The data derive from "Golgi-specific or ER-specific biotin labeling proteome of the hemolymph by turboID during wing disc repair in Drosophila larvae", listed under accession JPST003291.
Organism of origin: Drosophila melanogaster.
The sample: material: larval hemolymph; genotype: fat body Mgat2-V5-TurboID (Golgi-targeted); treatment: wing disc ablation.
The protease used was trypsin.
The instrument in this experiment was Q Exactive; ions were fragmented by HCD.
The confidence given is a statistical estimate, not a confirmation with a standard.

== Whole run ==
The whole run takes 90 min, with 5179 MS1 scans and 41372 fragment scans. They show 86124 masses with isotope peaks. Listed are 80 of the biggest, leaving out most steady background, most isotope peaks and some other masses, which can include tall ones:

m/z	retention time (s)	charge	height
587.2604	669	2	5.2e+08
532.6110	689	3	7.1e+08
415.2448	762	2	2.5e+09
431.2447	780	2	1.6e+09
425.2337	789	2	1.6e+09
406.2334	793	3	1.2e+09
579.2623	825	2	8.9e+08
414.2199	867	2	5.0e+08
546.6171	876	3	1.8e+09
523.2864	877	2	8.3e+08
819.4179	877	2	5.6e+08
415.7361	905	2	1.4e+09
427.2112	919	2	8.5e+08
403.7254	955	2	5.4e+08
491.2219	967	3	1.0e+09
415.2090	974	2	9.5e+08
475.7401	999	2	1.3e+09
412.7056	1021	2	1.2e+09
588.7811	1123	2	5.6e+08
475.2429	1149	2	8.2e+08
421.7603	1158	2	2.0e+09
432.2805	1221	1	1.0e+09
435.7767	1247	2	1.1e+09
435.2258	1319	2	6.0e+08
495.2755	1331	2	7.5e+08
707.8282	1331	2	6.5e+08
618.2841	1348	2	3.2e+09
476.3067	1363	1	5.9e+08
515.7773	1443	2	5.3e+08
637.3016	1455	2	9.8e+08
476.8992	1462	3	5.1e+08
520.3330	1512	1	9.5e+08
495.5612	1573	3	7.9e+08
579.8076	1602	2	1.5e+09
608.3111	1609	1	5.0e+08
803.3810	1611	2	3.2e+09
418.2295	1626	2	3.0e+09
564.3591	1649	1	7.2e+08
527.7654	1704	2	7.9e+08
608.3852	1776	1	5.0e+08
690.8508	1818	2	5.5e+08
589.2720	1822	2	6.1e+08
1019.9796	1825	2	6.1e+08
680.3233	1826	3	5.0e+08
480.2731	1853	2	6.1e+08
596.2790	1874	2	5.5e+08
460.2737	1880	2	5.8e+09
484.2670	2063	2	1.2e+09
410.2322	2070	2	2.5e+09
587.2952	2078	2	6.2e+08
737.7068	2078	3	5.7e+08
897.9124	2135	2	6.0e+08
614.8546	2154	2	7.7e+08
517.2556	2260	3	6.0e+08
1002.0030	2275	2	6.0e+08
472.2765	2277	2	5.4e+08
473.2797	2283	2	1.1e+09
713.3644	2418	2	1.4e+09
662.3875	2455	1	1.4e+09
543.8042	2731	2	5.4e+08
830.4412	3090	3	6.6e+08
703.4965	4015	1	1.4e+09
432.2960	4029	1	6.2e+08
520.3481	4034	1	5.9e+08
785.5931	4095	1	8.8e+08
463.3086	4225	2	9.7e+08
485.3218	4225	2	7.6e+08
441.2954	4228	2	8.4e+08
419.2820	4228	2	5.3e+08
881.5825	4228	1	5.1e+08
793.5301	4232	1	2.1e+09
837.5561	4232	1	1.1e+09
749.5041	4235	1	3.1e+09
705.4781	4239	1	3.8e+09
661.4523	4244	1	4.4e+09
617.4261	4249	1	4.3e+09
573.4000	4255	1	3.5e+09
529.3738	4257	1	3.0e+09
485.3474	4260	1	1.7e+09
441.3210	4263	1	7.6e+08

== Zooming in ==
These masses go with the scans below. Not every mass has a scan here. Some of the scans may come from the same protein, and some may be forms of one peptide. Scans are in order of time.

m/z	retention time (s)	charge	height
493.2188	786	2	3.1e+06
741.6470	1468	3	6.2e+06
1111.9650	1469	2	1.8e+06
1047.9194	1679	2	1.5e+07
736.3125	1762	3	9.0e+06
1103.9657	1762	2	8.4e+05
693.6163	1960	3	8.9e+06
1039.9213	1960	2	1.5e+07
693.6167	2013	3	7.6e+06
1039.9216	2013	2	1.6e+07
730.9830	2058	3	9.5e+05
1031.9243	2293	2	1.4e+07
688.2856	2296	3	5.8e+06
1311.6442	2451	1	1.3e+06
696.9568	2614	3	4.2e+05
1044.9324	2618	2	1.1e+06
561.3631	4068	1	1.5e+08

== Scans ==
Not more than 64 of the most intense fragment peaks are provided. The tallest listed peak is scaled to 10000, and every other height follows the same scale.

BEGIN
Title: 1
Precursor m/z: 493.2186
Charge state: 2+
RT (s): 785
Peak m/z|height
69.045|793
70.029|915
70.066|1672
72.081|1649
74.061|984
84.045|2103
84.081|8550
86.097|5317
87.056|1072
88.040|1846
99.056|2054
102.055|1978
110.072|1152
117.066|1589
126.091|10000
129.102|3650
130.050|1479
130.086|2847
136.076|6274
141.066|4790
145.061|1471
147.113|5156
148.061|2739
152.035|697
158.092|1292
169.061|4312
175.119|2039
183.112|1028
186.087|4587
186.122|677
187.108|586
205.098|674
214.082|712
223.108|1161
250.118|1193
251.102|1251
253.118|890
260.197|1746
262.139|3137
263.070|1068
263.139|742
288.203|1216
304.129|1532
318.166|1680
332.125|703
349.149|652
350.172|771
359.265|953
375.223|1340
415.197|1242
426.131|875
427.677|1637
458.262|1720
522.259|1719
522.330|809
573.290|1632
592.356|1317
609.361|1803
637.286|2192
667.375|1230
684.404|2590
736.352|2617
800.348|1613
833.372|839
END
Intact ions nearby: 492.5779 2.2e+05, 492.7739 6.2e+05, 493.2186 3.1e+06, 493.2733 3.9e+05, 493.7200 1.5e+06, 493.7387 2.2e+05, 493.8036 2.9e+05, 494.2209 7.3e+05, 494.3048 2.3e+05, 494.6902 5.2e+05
Annotated peaks: 147.113 [y1 +K] | 262.139 [y2 +D] | 375.223 [y3 +L] | 522.259 [y4 +M[Oxidation]] | 637.286 [y5 +D] | 800.348 [y6 +Y] | 186.087 [b2 +AN] | 349.149 [b3 +Y] | 129.102 [y1-H2O] | 130.086 [y1-NH3] | 458.262 [y4-CH4SO] | 253.118 [y4-NH3²⁺] | 573.290 [y5-CH4SO] | 736.352 [y6-CH4SO] | 169.061 [b2-NH3] | 332.125 [b3-NH3] | 158.092 [a2] | 426.131 [int(YDM[Oxidation])] | 84.081 [K-NH3 immonium] | 86.097 [L/I immonium] | 87.056 [N immonium] | 88.040 [D immonium] | 136.076 [Y immonium]
Best candidate: ANYDM[Oxidation]LDK (prob. 99%)
From: Larval serum protein 1 beta chain (Lsp1beta, P11996)

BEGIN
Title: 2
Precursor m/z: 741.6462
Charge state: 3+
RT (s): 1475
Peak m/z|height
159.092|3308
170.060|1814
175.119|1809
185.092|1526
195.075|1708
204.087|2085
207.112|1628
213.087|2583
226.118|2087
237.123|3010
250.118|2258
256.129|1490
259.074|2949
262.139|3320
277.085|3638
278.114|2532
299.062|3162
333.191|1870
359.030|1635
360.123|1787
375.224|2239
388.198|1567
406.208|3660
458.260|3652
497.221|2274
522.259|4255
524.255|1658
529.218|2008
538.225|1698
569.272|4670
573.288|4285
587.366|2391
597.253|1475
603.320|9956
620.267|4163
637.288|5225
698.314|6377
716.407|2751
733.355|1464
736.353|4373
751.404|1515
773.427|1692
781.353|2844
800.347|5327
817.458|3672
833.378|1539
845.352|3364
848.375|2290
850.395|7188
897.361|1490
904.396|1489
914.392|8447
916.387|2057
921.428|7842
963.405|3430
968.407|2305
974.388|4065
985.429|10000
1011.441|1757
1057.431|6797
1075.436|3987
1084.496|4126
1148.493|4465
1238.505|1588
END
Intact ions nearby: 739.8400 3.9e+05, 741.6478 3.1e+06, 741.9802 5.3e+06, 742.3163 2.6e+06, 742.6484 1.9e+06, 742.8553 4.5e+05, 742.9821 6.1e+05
Compared with scan 1, this peptide measures about 1237.49 Da heavier. Shared peaks include that scan's y2, y3, y4, y5 and y6.
Annotated peaks: 262.139 [y2 +DK] | 375.224 [y3 +L] | 522.259 [y4 +M[Oxidation]] | 637.288 [y5 +D] | 800.347 [y6 +Y] | 914.392 [y7 +N] | 985.429 [y8 +A] | 1148.493 [y9 +Y] | 406.208 [b3 +KNY] | 569.272 [b4 +Y] | 698.314 [b5 +E] | 845.352 [b6 +M[Oxidation]] | 974.388 [b7 +E] | 1075.436 [b8 +T] | 538.225 [b8²⁺] | 1238.505 [b9 +Y] | 458.260 [y4-CH4SO] | 573.288 [y5-CH4SO] | 736.353 [y6-CH4SO] | 850.395 [y7-CH4SO] | 897.361 [y7-NH3] | 921.428 [y8-CH4SO] | 968.407 [y8-NH3] | 1084.496 [y9-CH4SO] | 226.118 [b2-NH3] | 388.198 [b3-H2O] | 781.353 [b6-CH4SO] | 1011.441 [b8-CH4SO] | 1057.431 [b8-H2O] | 529.218 [b8-H2O²⁺] | 250.118 [int(NY-CO)] | 259.074 [int(EM[Oxidation]-H2O)] | 277.085 [int(EM[Oxidation])] | 278.114 [int(NY)]
Best candidate: KNYYEM[Oxidation]ETYANYDM[Oxidation]LDK (prob. 99%)
From: Larval serum protein 1 beta chain (Lsp1beta, P11996)

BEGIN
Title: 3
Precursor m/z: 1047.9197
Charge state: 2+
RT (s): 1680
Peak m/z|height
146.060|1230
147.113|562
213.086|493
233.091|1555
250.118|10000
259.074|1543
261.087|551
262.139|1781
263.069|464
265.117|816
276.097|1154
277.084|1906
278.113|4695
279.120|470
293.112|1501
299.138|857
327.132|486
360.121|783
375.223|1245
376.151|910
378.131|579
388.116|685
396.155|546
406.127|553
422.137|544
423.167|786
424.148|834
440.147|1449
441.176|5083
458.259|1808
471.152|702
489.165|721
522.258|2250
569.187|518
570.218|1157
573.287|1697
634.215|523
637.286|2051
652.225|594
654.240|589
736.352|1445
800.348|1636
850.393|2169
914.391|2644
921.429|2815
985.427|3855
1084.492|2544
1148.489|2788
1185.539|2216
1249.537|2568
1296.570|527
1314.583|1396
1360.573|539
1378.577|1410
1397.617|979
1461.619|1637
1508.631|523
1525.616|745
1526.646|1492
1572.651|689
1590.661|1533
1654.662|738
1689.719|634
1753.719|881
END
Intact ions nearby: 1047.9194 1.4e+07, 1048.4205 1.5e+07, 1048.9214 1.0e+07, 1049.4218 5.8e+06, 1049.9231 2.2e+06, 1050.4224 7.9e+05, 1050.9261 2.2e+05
Against scan 2, the neutral mass is about 128.09 Da lighter. The peaks in common include that scan's y2, y3, y4, y5, y6, y7, y8 and y9. Moved by the same mass: scan 2's b3 to 278.113 (b2 here), b4 to 441.176 (b3 here), b5 to 570.218 (b4 here).
Annotated peaks: 147.113 [y1 +K] | 262.139 [y2 +D] | 375.223 [y3 +L] | 522.258 [y4 +M[Oxidation]] | 637.286 [y5 +D] | 800.348 [y6 +Y] | 914.391 [y7 +N] | 985.427 [y8 +A] | 1148.489 [y9 +Y] | 1249.537 [y10 +T] | 1378.577 [y11 +E] | 1525.616 [y12 +M[Oxidation]] | 1654.662 [y13 +E] | 278.113 [b2 +NY] | 441.176 [b3 +Y] | 570.218 [b4 +E] | 458.259 [y4-CH4SO] | 573.287 [y5-CH4SO] | 736.352 [y6-CH4SO] | 850.393 [y7-CH4SO] | 921.429 [y8-CH4SO] | 1084.492 [y9-CH4SO] | 1185.539 [y10-CH4SO] | 1314.583 [y11-CH4SO] | 1360.573 [y11-H2O] | 1461.619 [y12-CH4SO] | 1590.661 [y13-CH4SO] | 1753.719 [y14-CH4SO] | 261.087 [b2-NH3] | 423.167 [b3-H2O] | 424.148 [b3-NH3] | 250.118 [a2] | 259.074 [int(EM[Oxidation]-H2O)] | 263.069 [int(DM[Oxidation])] | 265.117 [int(TY)] | 277.084 [int(EM[Oxidation])] | 293.112 [int(YE)] | 299.138 [int(YY-CO)] | 327.132 [int(YY)] | 360.121 [int(M[Oxidation]ET-H2O)] | 376.151 [int(DM[Oxidation]L)] | 378.131 [int(M[Oxidation]ET)] | 388.116 [int(EM[Oxidation]E-H2O)] | 406.127 [int(EM[Oxidation]E)] | 422.137 [int(YEM[Oxidation]-H2O)] | 440.147 [int(YEM[Oxidation])] | 569.187 [int(YEM[Oxidation]E)]
Best candidate: NYYEM[Oxidation]ETYANYDM[Oxidation]LDK (prob. 99%)
From: Larval serum protein 1 beta chain (Lsp1beta, P11996)

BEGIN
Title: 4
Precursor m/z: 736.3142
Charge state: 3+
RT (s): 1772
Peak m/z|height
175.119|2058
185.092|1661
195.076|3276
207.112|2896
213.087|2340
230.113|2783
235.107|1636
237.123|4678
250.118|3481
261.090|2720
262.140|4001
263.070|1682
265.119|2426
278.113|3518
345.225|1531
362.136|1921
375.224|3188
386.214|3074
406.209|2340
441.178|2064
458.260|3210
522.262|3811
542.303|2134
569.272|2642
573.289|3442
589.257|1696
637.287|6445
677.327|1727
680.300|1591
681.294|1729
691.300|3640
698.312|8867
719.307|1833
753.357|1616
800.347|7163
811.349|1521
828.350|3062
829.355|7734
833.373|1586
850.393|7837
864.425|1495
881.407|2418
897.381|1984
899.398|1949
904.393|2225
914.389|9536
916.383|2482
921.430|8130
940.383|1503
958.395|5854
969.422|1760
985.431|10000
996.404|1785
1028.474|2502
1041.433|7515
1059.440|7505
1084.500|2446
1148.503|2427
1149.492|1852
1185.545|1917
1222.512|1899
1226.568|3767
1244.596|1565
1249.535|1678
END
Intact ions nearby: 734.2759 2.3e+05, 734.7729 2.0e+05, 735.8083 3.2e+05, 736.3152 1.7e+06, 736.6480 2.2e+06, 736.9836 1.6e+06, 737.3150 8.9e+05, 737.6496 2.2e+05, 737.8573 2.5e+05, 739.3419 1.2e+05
Compared with scan 2, the neutral mass is about 16.00 Da lighter. The peaks in common include scan 2's y2, y3, y4, y5, y6, y7, y8 and y9. Shifted by that mass: scan 2's b6 to 829.355, b7 to 958.395, b8 to 1059.440, b9 to 1222.512.
Annotated peaks: 262.140 [y2 +DK] | 375.224 [y3 +L] | 522.262 [y4 +M[Oxidation]] | 637.287 [y5 +D] | 800.347 [y6 +Y] | 914.389 [y7 +N] | 985.431 [y8 +A] | 1148.503 [y9 +Y] | 1249.535 [y10 +T] | 406.209 [b3 +KNY] | 569.272 [b4 +Y] | 698.312 [b5 +E] | 829.355 [b6 +M] | 958.395 [b7 +E] | 1059.440 [b8 +T] | 1222.512 [b9 +Y] | 458.260 [y4-CH4SO] | 573.289 [y5-CH4SO] | 850.393 [y7-CH4SO] | 897.381 [y7-NH3] | 921.430 [y8-CH4SO] | 1084.500 [y9-CH4SO] | 1185.545 [y10-CH4SO] | 680.300 [b5-H2O] | 681.294 [b5-NH3] | 811.349 [b6-H2O] | 940.383 [b7-H2O] | 1041.433 [b8-H2O] | 207.112 [int(YA-CO)] | 235.107 [int(YA)] | 237.123 [int(TY-CO)] | 250.118 [int(NY-CO)] | 261.090 [int(EM)] | 263.070 [int(DM[Oxidation])] | 265.119 [int(TY)] | 278.113 [int(NY)] | 362.136 [int(MET)] | 441.178 [int(NYY)]
Best candidate: KNYYEMETYANYDM[Oxidation]LDK (prob. 99%)
From: Larval serum protein 1 beta chain (Lsp1beta, P11996)

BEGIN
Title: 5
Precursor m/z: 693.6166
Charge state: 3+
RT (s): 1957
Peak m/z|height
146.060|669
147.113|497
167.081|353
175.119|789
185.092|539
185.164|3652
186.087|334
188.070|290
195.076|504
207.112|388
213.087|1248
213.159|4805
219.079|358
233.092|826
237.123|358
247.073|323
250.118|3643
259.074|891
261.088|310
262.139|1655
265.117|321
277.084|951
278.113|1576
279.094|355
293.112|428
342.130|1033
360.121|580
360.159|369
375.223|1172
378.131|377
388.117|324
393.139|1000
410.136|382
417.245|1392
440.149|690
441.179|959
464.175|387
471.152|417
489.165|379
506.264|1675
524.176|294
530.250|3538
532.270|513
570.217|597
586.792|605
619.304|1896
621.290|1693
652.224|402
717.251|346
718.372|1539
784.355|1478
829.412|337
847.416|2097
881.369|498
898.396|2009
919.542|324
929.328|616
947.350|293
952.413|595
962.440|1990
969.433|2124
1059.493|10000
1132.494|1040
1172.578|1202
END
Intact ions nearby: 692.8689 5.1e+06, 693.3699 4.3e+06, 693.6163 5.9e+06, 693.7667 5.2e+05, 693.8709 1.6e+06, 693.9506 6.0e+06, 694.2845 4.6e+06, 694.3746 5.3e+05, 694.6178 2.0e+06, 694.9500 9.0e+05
Compared with scan 3, this peptide measures about 16.00 Da lighter. Shared peaks include scan 3's b2, b3, b4, y1, y2 and y3. Moved by the same mass: that scan's y4 to 506.264, y5 to 621.290, y6 to 784.355, y7 to 898.396, y8 to 969.433.
Annotated peaks: 147.113 [y1 +K] | 262.139 [y2 +D] | 375.223 [y3 +L] | 506.264 [y4 +M] | 621.290 [y5 +D] | 784.355 [y6 +Y] | 898.396 [y7 +N] | 969.433 [y8 +A] | 1132.494 [y9 +Y] | 278.113 [b2 +NY] | 441.179 [b3 +Y] | 570.217 [b4 +E] | 717.251 [b5 +M[Oxidation]] | 947.350 [b7 +ET] | 881.369 [y7-NH3] | 952.413 [y8-NH3] | 261.088 [b2-NH3] | 929.328 [b7-H2O] | 250.118 [a2] | 360.121 [int(M[Oxidation]ET-H2O)] | 360.159 [int(DML)] | 378.131 [int(M[Oxidation]ET)] | 393.139 [int(NYD)] | 410.136 [int(YDM)] | 440.149 [int(YEM[Oxidation])] | 464.175 [int(ANYD)] | 524.176 [int(NYDM)]
Best candidate: NYYEM[Oxidation]ETYANYDMLDK (prob. 99%)
From: Larval serum protein 1 beta chain (Lsp1beta, P11996)

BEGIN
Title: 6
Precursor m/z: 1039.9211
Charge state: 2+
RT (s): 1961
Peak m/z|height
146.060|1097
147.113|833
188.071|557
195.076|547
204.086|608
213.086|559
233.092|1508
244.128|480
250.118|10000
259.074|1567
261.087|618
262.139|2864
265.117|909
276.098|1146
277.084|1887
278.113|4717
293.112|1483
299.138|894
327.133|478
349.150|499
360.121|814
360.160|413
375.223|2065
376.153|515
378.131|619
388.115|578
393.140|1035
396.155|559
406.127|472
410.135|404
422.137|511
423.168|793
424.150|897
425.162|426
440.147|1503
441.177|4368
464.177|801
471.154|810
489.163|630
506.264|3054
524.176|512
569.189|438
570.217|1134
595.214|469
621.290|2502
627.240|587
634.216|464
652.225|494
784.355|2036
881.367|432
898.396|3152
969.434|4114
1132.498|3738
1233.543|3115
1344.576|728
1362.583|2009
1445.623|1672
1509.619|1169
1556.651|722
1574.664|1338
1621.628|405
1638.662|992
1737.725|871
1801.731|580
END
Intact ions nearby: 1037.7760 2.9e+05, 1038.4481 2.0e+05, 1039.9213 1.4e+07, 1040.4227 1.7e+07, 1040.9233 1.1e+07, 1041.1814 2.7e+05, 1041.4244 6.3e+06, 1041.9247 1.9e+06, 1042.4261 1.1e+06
The same neutral mass as scan 5, at another charge and at about the same time. Recurring here: scan 5's y2, y3, y4, y5, y6, y7, y8 and y9.
Annotated peaks: 147.113 [y1 +K] | 262.139 [y2 +D] | 375.223 [y3 +L] | 506.264 [y4 +M] | 621.290 [y5 +D] | 784.355 [y6 +Y] | 898.396 [y7 +N] | 969.434 [y8 +A] | 1132.498 [y9 +Y] | 1233.543 [y10 +T] | 1362.583 [y11 +E] | 1509.619 [y12 +M[Oxidation]] | 1638.662 [y13 +E] | 1801.731 [y14 +Y] | 278.113 [b2 +NY] | 441.177 [b3 +Y] | 570.217 [b4 +E] | 244.128 [y2-H2O] | 881.367 [y7-NH3] | 1344.576 [y11-H2O] | 1445.623 [y12-CH4SO] | 1574.664 [y13-CH4SO] | 1621.628 [y13-NH3] | 1737.725 [y14-CH4SO] | 261.087 [b2-NH3] | 423.168 [b3-H2O] | 424.150 [b3-NH3] | 250.118 [a2] | 259.074 [int(EM[Oxidation]-H2O)] | 265.117 [int(TY)] | 277.084 [int(EM[Oxidation])] | 293.112 [int(YE)] | 299.138 [int(YY-CO)] | 327.133 [int(YY)] | 349.150 [int(YAN)] | 360.121 [int(M[Oxidation]ET-H2O)] | 360.160 [int(DML)] | 378.131 [int(M[Oxidation]ET)] | 388.115 [int(EM[Oxidation]E-H2O)] | 393.140 [int(NYD)] | 406.127 [int(EM[Oxidation]E)] | 410.135 [int(YDM)] | 422.137 [int(YEM[Oxidation]-H2O)] | 440.147 [int(YEM[Oxidation])] | 464.177 [int(ANYD)] | 524.176 [int(NYDM)] | 569.189 [int(YEM[Oxidation]E)]
Best candidate: NYYEM[Oxidation]ETYANYDMLDK (prob. 99%)
From: Larval serum protein 1 beta chain (Lsp1beta, P11996)

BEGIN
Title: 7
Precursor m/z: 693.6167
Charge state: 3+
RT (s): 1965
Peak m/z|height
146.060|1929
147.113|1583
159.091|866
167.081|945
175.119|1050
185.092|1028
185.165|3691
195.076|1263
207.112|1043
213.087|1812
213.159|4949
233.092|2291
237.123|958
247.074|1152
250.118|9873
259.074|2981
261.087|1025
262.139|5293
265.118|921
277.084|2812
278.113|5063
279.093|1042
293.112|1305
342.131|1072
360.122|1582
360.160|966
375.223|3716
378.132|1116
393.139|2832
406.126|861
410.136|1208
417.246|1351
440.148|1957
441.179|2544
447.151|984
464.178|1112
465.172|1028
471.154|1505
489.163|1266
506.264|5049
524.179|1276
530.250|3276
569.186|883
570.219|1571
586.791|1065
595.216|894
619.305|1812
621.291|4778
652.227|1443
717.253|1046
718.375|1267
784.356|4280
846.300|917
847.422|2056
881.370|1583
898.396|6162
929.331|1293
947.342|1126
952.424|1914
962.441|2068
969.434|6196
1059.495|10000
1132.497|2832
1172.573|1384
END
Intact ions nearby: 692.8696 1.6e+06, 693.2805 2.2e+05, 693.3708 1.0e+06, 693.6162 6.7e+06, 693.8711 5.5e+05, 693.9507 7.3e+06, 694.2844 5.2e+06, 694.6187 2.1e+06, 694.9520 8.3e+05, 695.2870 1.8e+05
The same precursor as scan 5 and at about the same time. Shared peaks include that scan's y2, y3, y4, y5, y6, y7, y8 and y9.
Annotated peaks: 147.113 [y1 +K] | 262.139 [y2 +D] | 375.223 [y3 +L] | 506.264 [y4 +M] | 621.291 [y5 +D] | 784.356 [y6 +Y] | 898.396 [y7 +N] | 969.434 [y8 +A] | 1132.497 [y9 +Y] | 278.113 [b2 +NY] | 441.179 [b3 +Y] | 570.219 [b4 +E] | 717.253 [b5 +M[Oxidation]] | 846.300 [b6 +E] | 947.342 [b7 +T] | 881.370 [y7-NH3] | 261.087 [b2-NH3] | 929.331 [b7-H2O] | 250.118 [a2] | 237.123 [int(TY-CO)] | 247.074 [int(DM)] | 259.074 [int(EM[Oxidation]-H2O)] | 265.118 [int(TY)] | 277.084 [int(EM[Oxidation])] | 293.112 [int(YE)] | 360.122 [int(M[Oxidation]ET-H2O)] | 360.160 [int(DML)] | 378.132 [int(M[Oxidation]ET)] | 393.139 [int(NYD)] | 406.126 [int(EM[Oxidation]E)] | 410.136 [int(YDM)] | 440.148 [int(YEM[Oxidation])] | 464.178 [int(ANYD)] | 524.179 [int(NYDM)]
Best candidate: NYYEM[Oxidation]ETYANYDMLDK (prob. 99%)
From: Larval serum protein 1 beta chain (Lsp1beta, P11996)

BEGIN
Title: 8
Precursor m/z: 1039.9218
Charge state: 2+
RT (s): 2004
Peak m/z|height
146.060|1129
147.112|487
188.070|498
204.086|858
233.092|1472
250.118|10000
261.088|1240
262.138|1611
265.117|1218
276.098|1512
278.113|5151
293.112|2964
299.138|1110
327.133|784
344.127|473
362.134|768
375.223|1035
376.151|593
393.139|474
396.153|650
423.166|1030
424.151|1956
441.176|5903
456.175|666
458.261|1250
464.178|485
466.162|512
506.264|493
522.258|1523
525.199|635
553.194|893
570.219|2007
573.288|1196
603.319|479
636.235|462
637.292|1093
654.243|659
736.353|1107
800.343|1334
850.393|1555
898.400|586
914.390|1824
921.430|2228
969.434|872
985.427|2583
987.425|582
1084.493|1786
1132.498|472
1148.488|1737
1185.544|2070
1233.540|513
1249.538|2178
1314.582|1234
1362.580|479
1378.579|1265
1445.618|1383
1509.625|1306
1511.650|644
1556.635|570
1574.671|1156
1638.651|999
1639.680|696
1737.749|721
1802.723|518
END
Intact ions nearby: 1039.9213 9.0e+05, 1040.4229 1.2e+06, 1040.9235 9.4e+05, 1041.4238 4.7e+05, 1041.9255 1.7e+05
Same neutral mass as scan 7, in a different charge state. A modification may sit on another residue here, which would move the fragments between the two sites. Shared peaks include scan 7's b2, b3, b4, y1, y2 and y3.
Annotated peaks: 147.112 [y1 +K] | 262.138 [y2 +D] | 375.223 [y3 +L] | 522.258 [y4 +M[Oxidation]] | 800.343 [y6 +YD] | 914.390 [y7 +N] | 985.427 [y8 +A] | 1148.488 [y9 +Y] | 1249.538 [y10 +T] | 1378.579 [y11 +E] | 1509.625 [y12 +M] | 1638.651 [y13 +E] | 278.113 [b2 +NY] | 441.176 [b3 +Y] | 570.219 [b4 +E] | 458.261 [y4-CH4SO] | 573.288 [y5-CH4SO] | 736.353 [y6-CH4SO] | 850.393 [y7-CH4SO] | 921.430 [y8-CH4SO] | 1084.493 [y9-CH4SO] | 1185.544 [y10-CH4SO] | 1314.582 [y11-CH4SO] | 1445.618 [y12-CH4SO] | 1574.671 [y13-CH4SO] | 261.088 [b2-NH3] | 423.166 [b3-H2O] | 424.151 [b3-NH3] | 553.194 [b4-NH3] | 250.118 [a2] | 265.117 [int(TY)] | 293.112 [int(YE)] | 299.138 [int(YY-CO)] | 327.133 [int(YY)] | 344.127 [int(MET-H2O)] | 362.134 [int(MET)] | 376.151 [int(DM[Oxidation]L)] | 393.139 [int(NYD)] | 456.175 [int(YYE)] | 464.178 [int(ANYD)] | 525.199 [int(METY)]
Best candidate: NYYEMETYANYDM[Oxidation]LDK (prob. 99%)
From: Larval serum protein 1 beta chain (Lsp1beta, P11996)

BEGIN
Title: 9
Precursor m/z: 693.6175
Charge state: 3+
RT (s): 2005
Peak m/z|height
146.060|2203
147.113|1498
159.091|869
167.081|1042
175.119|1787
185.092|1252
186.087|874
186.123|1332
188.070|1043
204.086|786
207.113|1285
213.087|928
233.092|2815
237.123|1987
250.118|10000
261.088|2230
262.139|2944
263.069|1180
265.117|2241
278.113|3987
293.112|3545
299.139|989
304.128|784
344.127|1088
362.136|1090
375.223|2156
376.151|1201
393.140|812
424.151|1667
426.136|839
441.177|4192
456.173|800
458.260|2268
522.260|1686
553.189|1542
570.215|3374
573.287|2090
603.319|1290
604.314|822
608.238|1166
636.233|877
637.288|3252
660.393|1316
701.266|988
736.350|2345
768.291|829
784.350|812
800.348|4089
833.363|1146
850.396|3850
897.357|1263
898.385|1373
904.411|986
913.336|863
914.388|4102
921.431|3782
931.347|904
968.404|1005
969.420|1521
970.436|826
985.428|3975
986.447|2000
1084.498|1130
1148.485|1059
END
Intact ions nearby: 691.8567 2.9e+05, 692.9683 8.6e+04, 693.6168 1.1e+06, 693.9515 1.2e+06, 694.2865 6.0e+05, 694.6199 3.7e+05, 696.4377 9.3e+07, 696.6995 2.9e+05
The same neutral mass as scan 8, at another charge and at about the same time. Recurring here: that scan's y1, y2, y3, y4, y6, y7, y8 and y9.
Annotated peaks: 147.113 [y1 +K] | 262.139 [y2 +D] | 375.223 [y3 +L] | 522.260 [y4 +M[Oxidation]] | 637.288 [y5 +D] | 800.348 [y6 +Y] | 914.388 [y7 +N] | 985.428 [y8 +A] | 1148.485 [y9 +Y] | 278.113 [b2 +NY] | 441.177 [b3 +Y] | 570.215 [b4 +E] | 701.266 [b5 +M] | 931.347 [b7 +ET] | 458.260 [y4-CH4SO] | 573.287 [y5-CH4SO] | 736.350 [y6-CH4SO] | 850.396 [y7-CH4SO] | 897.357 [y7-NH3] | 921.431 [y8-CH4SO] | 968.404 [y8-NH3] | 1084.498 [y9-CH4SO] | 261.088 [b2-NH3] | 424.151 [b3-NH3] | 553.189 [b4-NH3] | 913.336 [b7-H2O] | 250.118 [a2] | 186.087 [int(AN)] | 237.123 [int(TY-CO)] | 263.069 [int(DM[Oxidation])] | 265.117 [int(TY)] | 293.112 [int(YE)] | 344.127 [int(MET-H2O)] | 362.136 [int(MET)] | 376.151 [int(DM[Oxidation]L)] | 393.140 [int(NYD)] | 456.173 [int(YYE)]
Best candidate: NYYEMETYANYDM[Oxidation]LDK (prob. 99%)
From: Larval serum protein 1 beta chain (Lsp1beta, P11996)

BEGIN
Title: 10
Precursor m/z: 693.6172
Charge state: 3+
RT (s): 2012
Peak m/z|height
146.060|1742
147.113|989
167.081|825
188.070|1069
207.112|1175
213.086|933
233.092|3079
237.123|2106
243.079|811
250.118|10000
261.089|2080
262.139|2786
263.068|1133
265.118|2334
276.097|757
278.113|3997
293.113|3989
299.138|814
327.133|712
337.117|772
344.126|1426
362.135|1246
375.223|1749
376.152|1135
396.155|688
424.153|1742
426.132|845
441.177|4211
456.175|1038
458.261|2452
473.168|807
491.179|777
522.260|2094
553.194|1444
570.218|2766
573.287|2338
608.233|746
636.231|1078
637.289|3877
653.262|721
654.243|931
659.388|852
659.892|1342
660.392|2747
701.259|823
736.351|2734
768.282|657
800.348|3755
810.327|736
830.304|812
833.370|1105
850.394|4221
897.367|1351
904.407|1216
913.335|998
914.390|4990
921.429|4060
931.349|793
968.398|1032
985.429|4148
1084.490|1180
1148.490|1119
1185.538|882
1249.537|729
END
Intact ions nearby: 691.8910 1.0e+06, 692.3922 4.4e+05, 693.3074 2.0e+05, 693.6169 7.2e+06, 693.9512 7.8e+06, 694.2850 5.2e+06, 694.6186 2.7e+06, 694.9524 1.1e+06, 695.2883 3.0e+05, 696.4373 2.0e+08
The same neutral mass as scan 8, in a different charge state and at about the same time. The peaks in common include that scan's y2, y3, y4, y6, y7, y8, y9 and y10.
Annotated peaks: 147.113 [y1 +K] | 262.139 [y2 +D] | 375.223 [y3 +L] | 522.260 [y4 +M[Oxidation]] | 637.289 [y5 +D] | 800.348 [y6 +Y] | 914.390 [y7 +N] | 985.429 [y8 +A] | 1148.490 [y9 +Y] | 1249.537 [y10 +T] | 278.113 [b2 +NY] | 441.177 [b3 +Y] | 570.218 [b4 +E] | 701.259 [b5 +M] | 830.304 [b6 +E] | 931.349 [b7 +T] | 458.261 [y4-CH4SO] | 573.287 [y5-CH4SO] | 736.351 [y6-CH4SO] | 850.394 [y7-CH4SO] | 897.367 [y7-NH3] | 921.429 [y8-CH4SO] | 968.398 [y8-NH3] | 1084.490 [y9-CH4SO] | 1185.538 [y10-CH4SO] | 261.089 [b2-NH3] | 424.153 [b3-NH3] | 553.194 [b4-NH3] | 913.335 [b7-H2O] | 250.118 [a2] | 237.123 [int(TY-CO)] | 263.068 [int(DM[Oxidation])] | 265.118 [int(TY)] | 293.113 [int(YE)] | 299.138 [int(YY-CO)] | 327.133 [int(YY)] | 344.126 [int(MET-H2O)] | 362.135 [int(MET)] | 376.152 [int(DM[Oxidation]L)] | 426.132 [int(YDM[Oxidation])] | 456.175 [int(YYE)] | 491.179 [int(EMET)]
Best candidate: NYYEMETYANYDM[Oxidation]LDK (prob. 99%)
From: Larval serum protein 1 beta chain (Lsp1beta, P11996)

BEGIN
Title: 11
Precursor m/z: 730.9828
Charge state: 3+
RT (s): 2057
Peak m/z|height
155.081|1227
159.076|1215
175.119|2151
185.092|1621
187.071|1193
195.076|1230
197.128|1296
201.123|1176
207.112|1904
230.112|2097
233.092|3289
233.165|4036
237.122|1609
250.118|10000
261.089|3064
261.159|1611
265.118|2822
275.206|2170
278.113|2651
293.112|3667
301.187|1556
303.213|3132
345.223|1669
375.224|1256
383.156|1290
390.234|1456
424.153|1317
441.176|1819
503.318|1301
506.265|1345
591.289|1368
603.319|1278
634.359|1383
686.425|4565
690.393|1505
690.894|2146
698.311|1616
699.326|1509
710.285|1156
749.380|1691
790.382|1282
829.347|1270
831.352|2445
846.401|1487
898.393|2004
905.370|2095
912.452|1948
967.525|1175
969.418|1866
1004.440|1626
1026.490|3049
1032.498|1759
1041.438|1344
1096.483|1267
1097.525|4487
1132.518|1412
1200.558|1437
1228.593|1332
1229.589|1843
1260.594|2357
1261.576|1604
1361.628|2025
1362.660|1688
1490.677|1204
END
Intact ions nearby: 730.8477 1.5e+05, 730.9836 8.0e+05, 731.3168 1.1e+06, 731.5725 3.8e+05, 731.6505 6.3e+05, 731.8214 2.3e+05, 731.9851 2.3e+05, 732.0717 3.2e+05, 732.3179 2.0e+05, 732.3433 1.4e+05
Annotated peaks: nothing assigned
Best candidate: no peptide assigned

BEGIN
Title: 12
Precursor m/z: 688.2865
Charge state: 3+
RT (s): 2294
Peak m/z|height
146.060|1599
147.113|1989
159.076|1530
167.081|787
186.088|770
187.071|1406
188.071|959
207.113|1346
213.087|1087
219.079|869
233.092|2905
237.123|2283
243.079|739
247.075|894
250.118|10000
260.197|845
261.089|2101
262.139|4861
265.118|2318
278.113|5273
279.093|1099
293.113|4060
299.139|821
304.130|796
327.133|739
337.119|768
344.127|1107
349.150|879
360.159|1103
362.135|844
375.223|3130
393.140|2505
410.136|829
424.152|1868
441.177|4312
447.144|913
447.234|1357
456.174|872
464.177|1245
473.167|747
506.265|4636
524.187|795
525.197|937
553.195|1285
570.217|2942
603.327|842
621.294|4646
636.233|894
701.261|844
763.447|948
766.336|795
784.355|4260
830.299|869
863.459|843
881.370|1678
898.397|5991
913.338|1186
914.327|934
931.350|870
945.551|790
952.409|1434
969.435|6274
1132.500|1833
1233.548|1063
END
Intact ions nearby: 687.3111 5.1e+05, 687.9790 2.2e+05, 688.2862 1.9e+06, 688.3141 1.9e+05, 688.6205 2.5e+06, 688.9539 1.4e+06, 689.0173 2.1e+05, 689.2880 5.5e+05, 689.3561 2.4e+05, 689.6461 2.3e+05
Against scan 6, this peptide measures about 15.99 Da lighter. Shared peaks include that scan's y3, y4, y5, y6, y7, y8, y9 and y10.
Annotated peaks: 147.113 [y1 +K] | 262.139 [y2 +D] | 375.223 [y3 +L] | 506.265 [y4 +M] | 621.294 [y5 +D] | 784.355 [y6 +Y] | 898.397 [y7 +N] | 969.435 [y8 +A] | 1132.500 [y9 +Y] | 1233.548 [y10 +T] | 278.113 [b2 +NY] | 441.177 [b3 +Y] | 570.217 [b4 +E] | 701.261 [b5 +M] | 830.299 [b6 +E] | 931.350 [b7 +T] | 881.370 [y7-NH3] | 952.409 [y8-NH3] | 261.089 [b2-NH3] | 424.152 [b3-NH3] | 553.195 [b4-NH3] | 913.338 [b7-H2O] | 914.327 [b7-NH3] | 250.118 [a2] | 186.088 [int(AN)] | 219.079 [int(DM-CO)] | 237.123 [int(TY-CO)] | 247.075 [int(DM)] | 265.118 [int(TY)] | 293.113 [int(YE)] | 299.139 [int(YY-CO)] | 327.133 [int(YY)] | 344.127 [int(MET-H2O)] | 349.150 [int(YAN)] | 360.159 [int(DML)] | 362.135 [int(MET)] | 393.140 [int(NYD)] | 410.136 [int(YDM)] | 456.174 [int(YYE)] | 464.177 [int(ANYD)]
Best candidate: NYYEMETYANYDMLDK (prob. 99%)
From: Larval serum protein 1 beta chain (Lsp1beta, P11996)

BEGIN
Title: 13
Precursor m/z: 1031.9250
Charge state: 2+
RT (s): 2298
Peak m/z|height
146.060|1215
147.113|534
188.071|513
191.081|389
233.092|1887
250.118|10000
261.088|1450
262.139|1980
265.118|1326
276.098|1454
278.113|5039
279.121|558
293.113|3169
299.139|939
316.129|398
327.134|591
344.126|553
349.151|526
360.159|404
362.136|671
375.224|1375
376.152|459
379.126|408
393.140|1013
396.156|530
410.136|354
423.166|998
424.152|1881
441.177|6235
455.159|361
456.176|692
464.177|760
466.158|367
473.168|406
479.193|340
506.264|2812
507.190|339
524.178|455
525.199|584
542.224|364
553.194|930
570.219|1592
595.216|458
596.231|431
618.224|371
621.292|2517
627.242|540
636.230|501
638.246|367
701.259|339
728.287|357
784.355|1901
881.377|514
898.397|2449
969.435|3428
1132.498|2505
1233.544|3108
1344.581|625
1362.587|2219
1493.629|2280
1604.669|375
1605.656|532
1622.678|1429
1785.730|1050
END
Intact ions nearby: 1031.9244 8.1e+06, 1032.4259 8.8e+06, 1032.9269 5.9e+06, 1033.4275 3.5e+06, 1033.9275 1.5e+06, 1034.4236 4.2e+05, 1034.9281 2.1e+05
The same neutral mass as scan 12, at another charge and at about the same time. The peaks in common include scan 12's y3, y4, y5, y6, y7, y8, y9 and y10.
Annotated peaks: 147.113 [y1 +K] | 262.139 [y2 +D] | 375.224 [y3 +L] | 506.264 [y4 +M] | 621.292 [y5 +D] | 784.355 [y6 +Y] | 898.397 [y7 +N] | 969.435 [y8 +A] | 1132.498 [y9 +Y] | 1233.544 [y10 +T] | 1362.587 [y11 +E] | 1493.629 [y12 +M] | 1622.678 [y13 +E] | 1785.730 [y14 +Y] | 278.113 [b2 +NY] | 441.177 [b3 +Y] | 570.219 [b4 +E] | 701.259 [b5 +M] | 881.377 [y7-NH3] | 1344.581 [y11-H2O] | 1604.669 [y13-H2O] | 1605.656 [y13-NH3] | 261.088 [b2-NH3] | 423.166 [b3-H2O] | 424.152 [b3-NH3] | 553.194 [b4-NH3] | 250.118 [a2] | 542.224 [a4] | 265.118 [int(TY)] | 293.113 [int(YE)] | 299.139 [int(YY-CO)] | 327.134 [int(YY)] | 344.126 [int(MET-H2O)] | 349.151 [int(YAN)] | 360.159 [int(DML)] | 362.136 [int(MET)] | 393.140 [int(NYD)] | 410.136 [int(YDM)] | 456.176 [int(YYE)] | 464.177 [int(ANYD)] | 524.178 [int(NYDM)] | 525.199 [int(METY)]
Best candidate: NYYEMETYANYDMLDK (prob. 99%)
From: Larval serum protein 1 beta chain (Lsp1beta, P11996)

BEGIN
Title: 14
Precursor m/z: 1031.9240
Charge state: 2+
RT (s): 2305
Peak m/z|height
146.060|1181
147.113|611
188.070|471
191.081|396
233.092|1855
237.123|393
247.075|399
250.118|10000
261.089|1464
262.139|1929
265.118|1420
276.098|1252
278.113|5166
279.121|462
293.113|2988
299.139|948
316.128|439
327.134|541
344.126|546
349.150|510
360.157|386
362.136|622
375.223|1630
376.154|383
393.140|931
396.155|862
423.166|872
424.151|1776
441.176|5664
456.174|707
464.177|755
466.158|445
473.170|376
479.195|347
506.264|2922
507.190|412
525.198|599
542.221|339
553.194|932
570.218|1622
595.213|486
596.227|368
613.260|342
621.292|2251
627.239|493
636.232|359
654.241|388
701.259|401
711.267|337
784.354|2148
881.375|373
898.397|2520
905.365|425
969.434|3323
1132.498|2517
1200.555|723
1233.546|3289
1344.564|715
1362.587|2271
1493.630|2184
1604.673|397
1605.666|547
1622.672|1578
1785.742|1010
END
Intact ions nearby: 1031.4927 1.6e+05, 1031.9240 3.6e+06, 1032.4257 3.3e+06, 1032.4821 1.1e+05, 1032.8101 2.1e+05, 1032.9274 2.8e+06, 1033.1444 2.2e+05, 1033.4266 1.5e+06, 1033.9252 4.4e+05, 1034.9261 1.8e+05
The same precursor as scan 13 and at about the same time. Recurring here: that scan's y7, y8, y9, y10, y11, y12, y13 and y14.
Annotated peaks: 147.113 [y1 +K] | 262.139 [y2 +D] | 375.223 [y3 +L] | 506.264 [y4 +M] | 621.292 [y5 +D] | 784.354 [y6 +Y] | 898.397 [y7 +N] | 969.434 [y8 +A] | 1132.498 [y9 +Y] | 1233.546 [y10 +T] | 1362.587 [y11 +E] | 1493.630 [y12 +M] | 1622.672 [y13 +E] | 1785.742 [y14 +Y] | 278.113 [b2 +NY] | 441.176 [b3 +Y] | 570.218 [b4 +E] | 701.259 [b5 +M] | 881.375 [y7-NH3] | 1604.673 [y13-H2O] | 261.089 [b2-NH3] | 423.166 [b3-H2O] | 424.151 [b3-NH3] | 553.194 [b4-NH3] | 250.118 [a2] | 542.221 [a4] | 237.123 [int(TY-CO)] | 247.075 [int(DM)] | 265.118 [int(TY)] | 293.113 [int(YE)] | 299.139 [int(YY-CO)] | 327.134 [int(YY)] | 344.126 [int(MET-H2O)] | 349.150 [int(YAN)] | 360.157 [int(DML)] | 362.136 [int(MET)] | 393.140 [int(NYD)] | 456.174 [int(YYE)] | 464.177 [int(ANYD)] | 525.198 [int(METY)] | 1605.666 [y13-H2O+i]
Best candidate: NYYEMETYANYDMLDK (prob. 99%)
From: Larval serum protein 1 beta chain (Lsp1beta, P11996)

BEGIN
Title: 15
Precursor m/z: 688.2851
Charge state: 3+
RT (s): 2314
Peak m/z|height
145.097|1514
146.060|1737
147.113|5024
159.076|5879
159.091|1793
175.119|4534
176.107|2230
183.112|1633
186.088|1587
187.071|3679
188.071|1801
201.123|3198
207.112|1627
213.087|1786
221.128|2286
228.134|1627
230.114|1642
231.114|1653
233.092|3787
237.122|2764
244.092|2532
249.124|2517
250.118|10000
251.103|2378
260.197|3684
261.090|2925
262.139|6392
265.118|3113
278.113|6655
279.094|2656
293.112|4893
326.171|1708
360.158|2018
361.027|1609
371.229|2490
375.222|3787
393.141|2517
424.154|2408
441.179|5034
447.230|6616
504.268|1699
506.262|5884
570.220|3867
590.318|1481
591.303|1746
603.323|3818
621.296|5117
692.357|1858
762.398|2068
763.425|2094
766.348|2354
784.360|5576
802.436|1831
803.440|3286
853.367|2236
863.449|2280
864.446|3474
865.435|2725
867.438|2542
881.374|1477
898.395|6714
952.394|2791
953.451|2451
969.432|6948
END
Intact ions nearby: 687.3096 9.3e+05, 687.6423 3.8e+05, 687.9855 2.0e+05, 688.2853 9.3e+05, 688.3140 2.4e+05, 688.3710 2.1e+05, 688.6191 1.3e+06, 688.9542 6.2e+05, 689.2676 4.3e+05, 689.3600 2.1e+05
The same neutral mass as scan 14, in a different charge state and at about the same time. The peaks in common include that scan's y1, y2, y3, y4, y5, y6, y7 and y8.
Annotated peaks: 147.113 [y1 +K] | 262.139 [y2 +D] | 375.222 [y3 +L] | 506.262 [y4 +M] | 621.296 [y5 +D] | 784.360 [y6 +Y] | 898.395 [y7 +N] | 969.432 [y8 +A] | 278.113 [b2 +NY] | 441.179 [b3 +Y] | 570.220 [b4 +E] | 766.348 [y6-H2O] | 881.374 [y7-NH3] | 952.394 [y8-NH3] | 261.090 [b2-NH3] | 424.154 [b3-NH3] | 250.118 [a2] | 186.088 [int(AN)] | 237.122 [int(TY-CO)] | 265.118 [int(TY)] | 293.112 [int(YE)] | 360.158 [int(DML)] | 393.141 [int(NYD)]
Best candidate: NYYEMETYANYDMLDK (prob. 99%)
From: Larval serum protein 1 beta chain (Lsp1beta, P11996)

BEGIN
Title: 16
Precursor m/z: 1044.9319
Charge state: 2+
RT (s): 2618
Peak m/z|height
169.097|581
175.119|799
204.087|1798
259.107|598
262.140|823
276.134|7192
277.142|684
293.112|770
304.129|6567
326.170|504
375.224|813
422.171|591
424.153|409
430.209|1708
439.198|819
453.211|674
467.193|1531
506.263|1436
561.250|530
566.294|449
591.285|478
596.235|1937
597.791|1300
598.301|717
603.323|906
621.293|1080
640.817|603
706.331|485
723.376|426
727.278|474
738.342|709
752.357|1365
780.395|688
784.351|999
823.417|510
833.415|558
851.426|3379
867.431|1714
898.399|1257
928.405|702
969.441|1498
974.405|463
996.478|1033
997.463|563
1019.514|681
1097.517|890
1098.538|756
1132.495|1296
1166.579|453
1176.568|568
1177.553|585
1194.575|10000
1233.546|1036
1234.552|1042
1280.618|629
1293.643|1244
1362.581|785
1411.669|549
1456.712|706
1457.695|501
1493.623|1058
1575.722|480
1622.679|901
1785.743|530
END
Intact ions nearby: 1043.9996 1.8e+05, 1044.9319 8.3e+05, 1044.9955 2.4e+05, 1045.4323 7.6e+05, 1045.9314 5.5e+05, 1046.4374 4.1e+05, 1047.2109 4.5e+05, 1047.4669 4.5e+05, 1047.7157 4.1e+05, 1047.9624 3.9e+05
Compared with scan 12, the neutral mass is about 26.01 Da heavier. Recurring here: that scan's y3, y4, y5, y6, y7, y8, y9 and y10. Shifted by that mass: that scan's b2 to 304.129, b3 to 467.193, b4 to 596.235, b5 to 727.278.
Annotated peaks: 262.140 [y2 +DK] | 375.224 [y3 +L] | 506.263 [y4 +M] | 621.293 [y5 +D] | 784.351 [y6 +Y] | 898.399 [y7 +N] | 969.441 [y8 +A] | 1132.495 [y9 +Y] | 1233.546 [y10 +T] | 1362.581 [y11 +E] | 1493.623 [y12 +M] | 1622.679 [y13 +E] | 1785.743 [y14 +Y] | 304.129 [b2 +[Delta:H(2)C(2)]-NY] | 467.193 [b3 +Y] | 596.235 [b4 +E] | 727.278 [b5 +M] | 276.134 [a2] | 439.198 [a3] | 293.112 [int(YE)] | 424.153 [int(YEM)] | 1234.552 [y10+i]
Best candidate: [Delta:H(2)C(2)]-NYYEMETYANYDMLDK (prob. 90%)
From: Larval serum protein 1 beta chain (Lsp1beta, P11996)

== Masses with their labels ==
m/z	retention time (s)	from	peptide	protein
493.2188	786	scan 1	ANYDM[Oxidation]LDK	Lsp1beta
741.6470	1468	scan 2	KNYYEM[Oxidation]ETYANYDM[Oxidation]LDK	Lsp1beta
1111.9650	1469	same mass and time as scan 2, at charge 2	KNYYEM[Oxidation]ETYANYDM[Oxidation]LDK	Lsp1beta
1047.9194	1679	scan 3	NYYEM[Oxidation]ETYANYDM[Oxidation]LDK	Lsp1beta
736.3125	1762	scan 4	KNYYEMETYANYDM[Oxidation]LDK	Lsp1beta
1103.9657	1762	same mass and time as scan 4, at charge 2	KNYYEMETYANYDM[Oxidation]LDK	Lsp1beta
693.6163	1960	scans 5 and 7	NYYEM[Oxidation]ETYANYDMLDK	Lsp1beta
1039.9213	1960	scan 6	NYYEM[Oxidation]ETYANYDMLDK	Lsp1beta
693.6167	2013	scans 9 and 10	NYYEMETYANYDM[Oxidation]LDK	Lsp1beta
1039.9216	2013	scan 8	NYYEMETYANYDM[Oxidation]LDK	Lsp1beta
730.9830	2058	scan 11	unlabelled	-
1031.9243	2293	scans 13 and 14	NYYEMETYANYDMLDK	Lsp1beta
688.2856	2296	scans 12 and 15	NYYEMETYANYDMLDK	Lsp1beta
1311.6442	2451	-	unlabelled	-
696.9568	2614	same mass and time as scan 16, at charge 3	[Delta:H(2)C(2)]-NYYEMETYANYDMLDK	Lsp1beta
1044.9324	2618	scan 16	[Delta:H(2)C(2)]-NYYEMETYANYDMLDK	Lsp1beta
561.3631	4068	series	probably a PEG-type polymer or detergent, in a series with steps of C2H4O	-

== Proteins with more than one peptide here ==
- Scans 1, 2, 3, 4, 5, 6, 7, 8, 9, 10, 12, 13, 14, 15 and 16: 3 peptides of Larval serum protein 1 beta chain (Lsp1beta, P11996). These scans cover residues 379-395 of its 789 residues.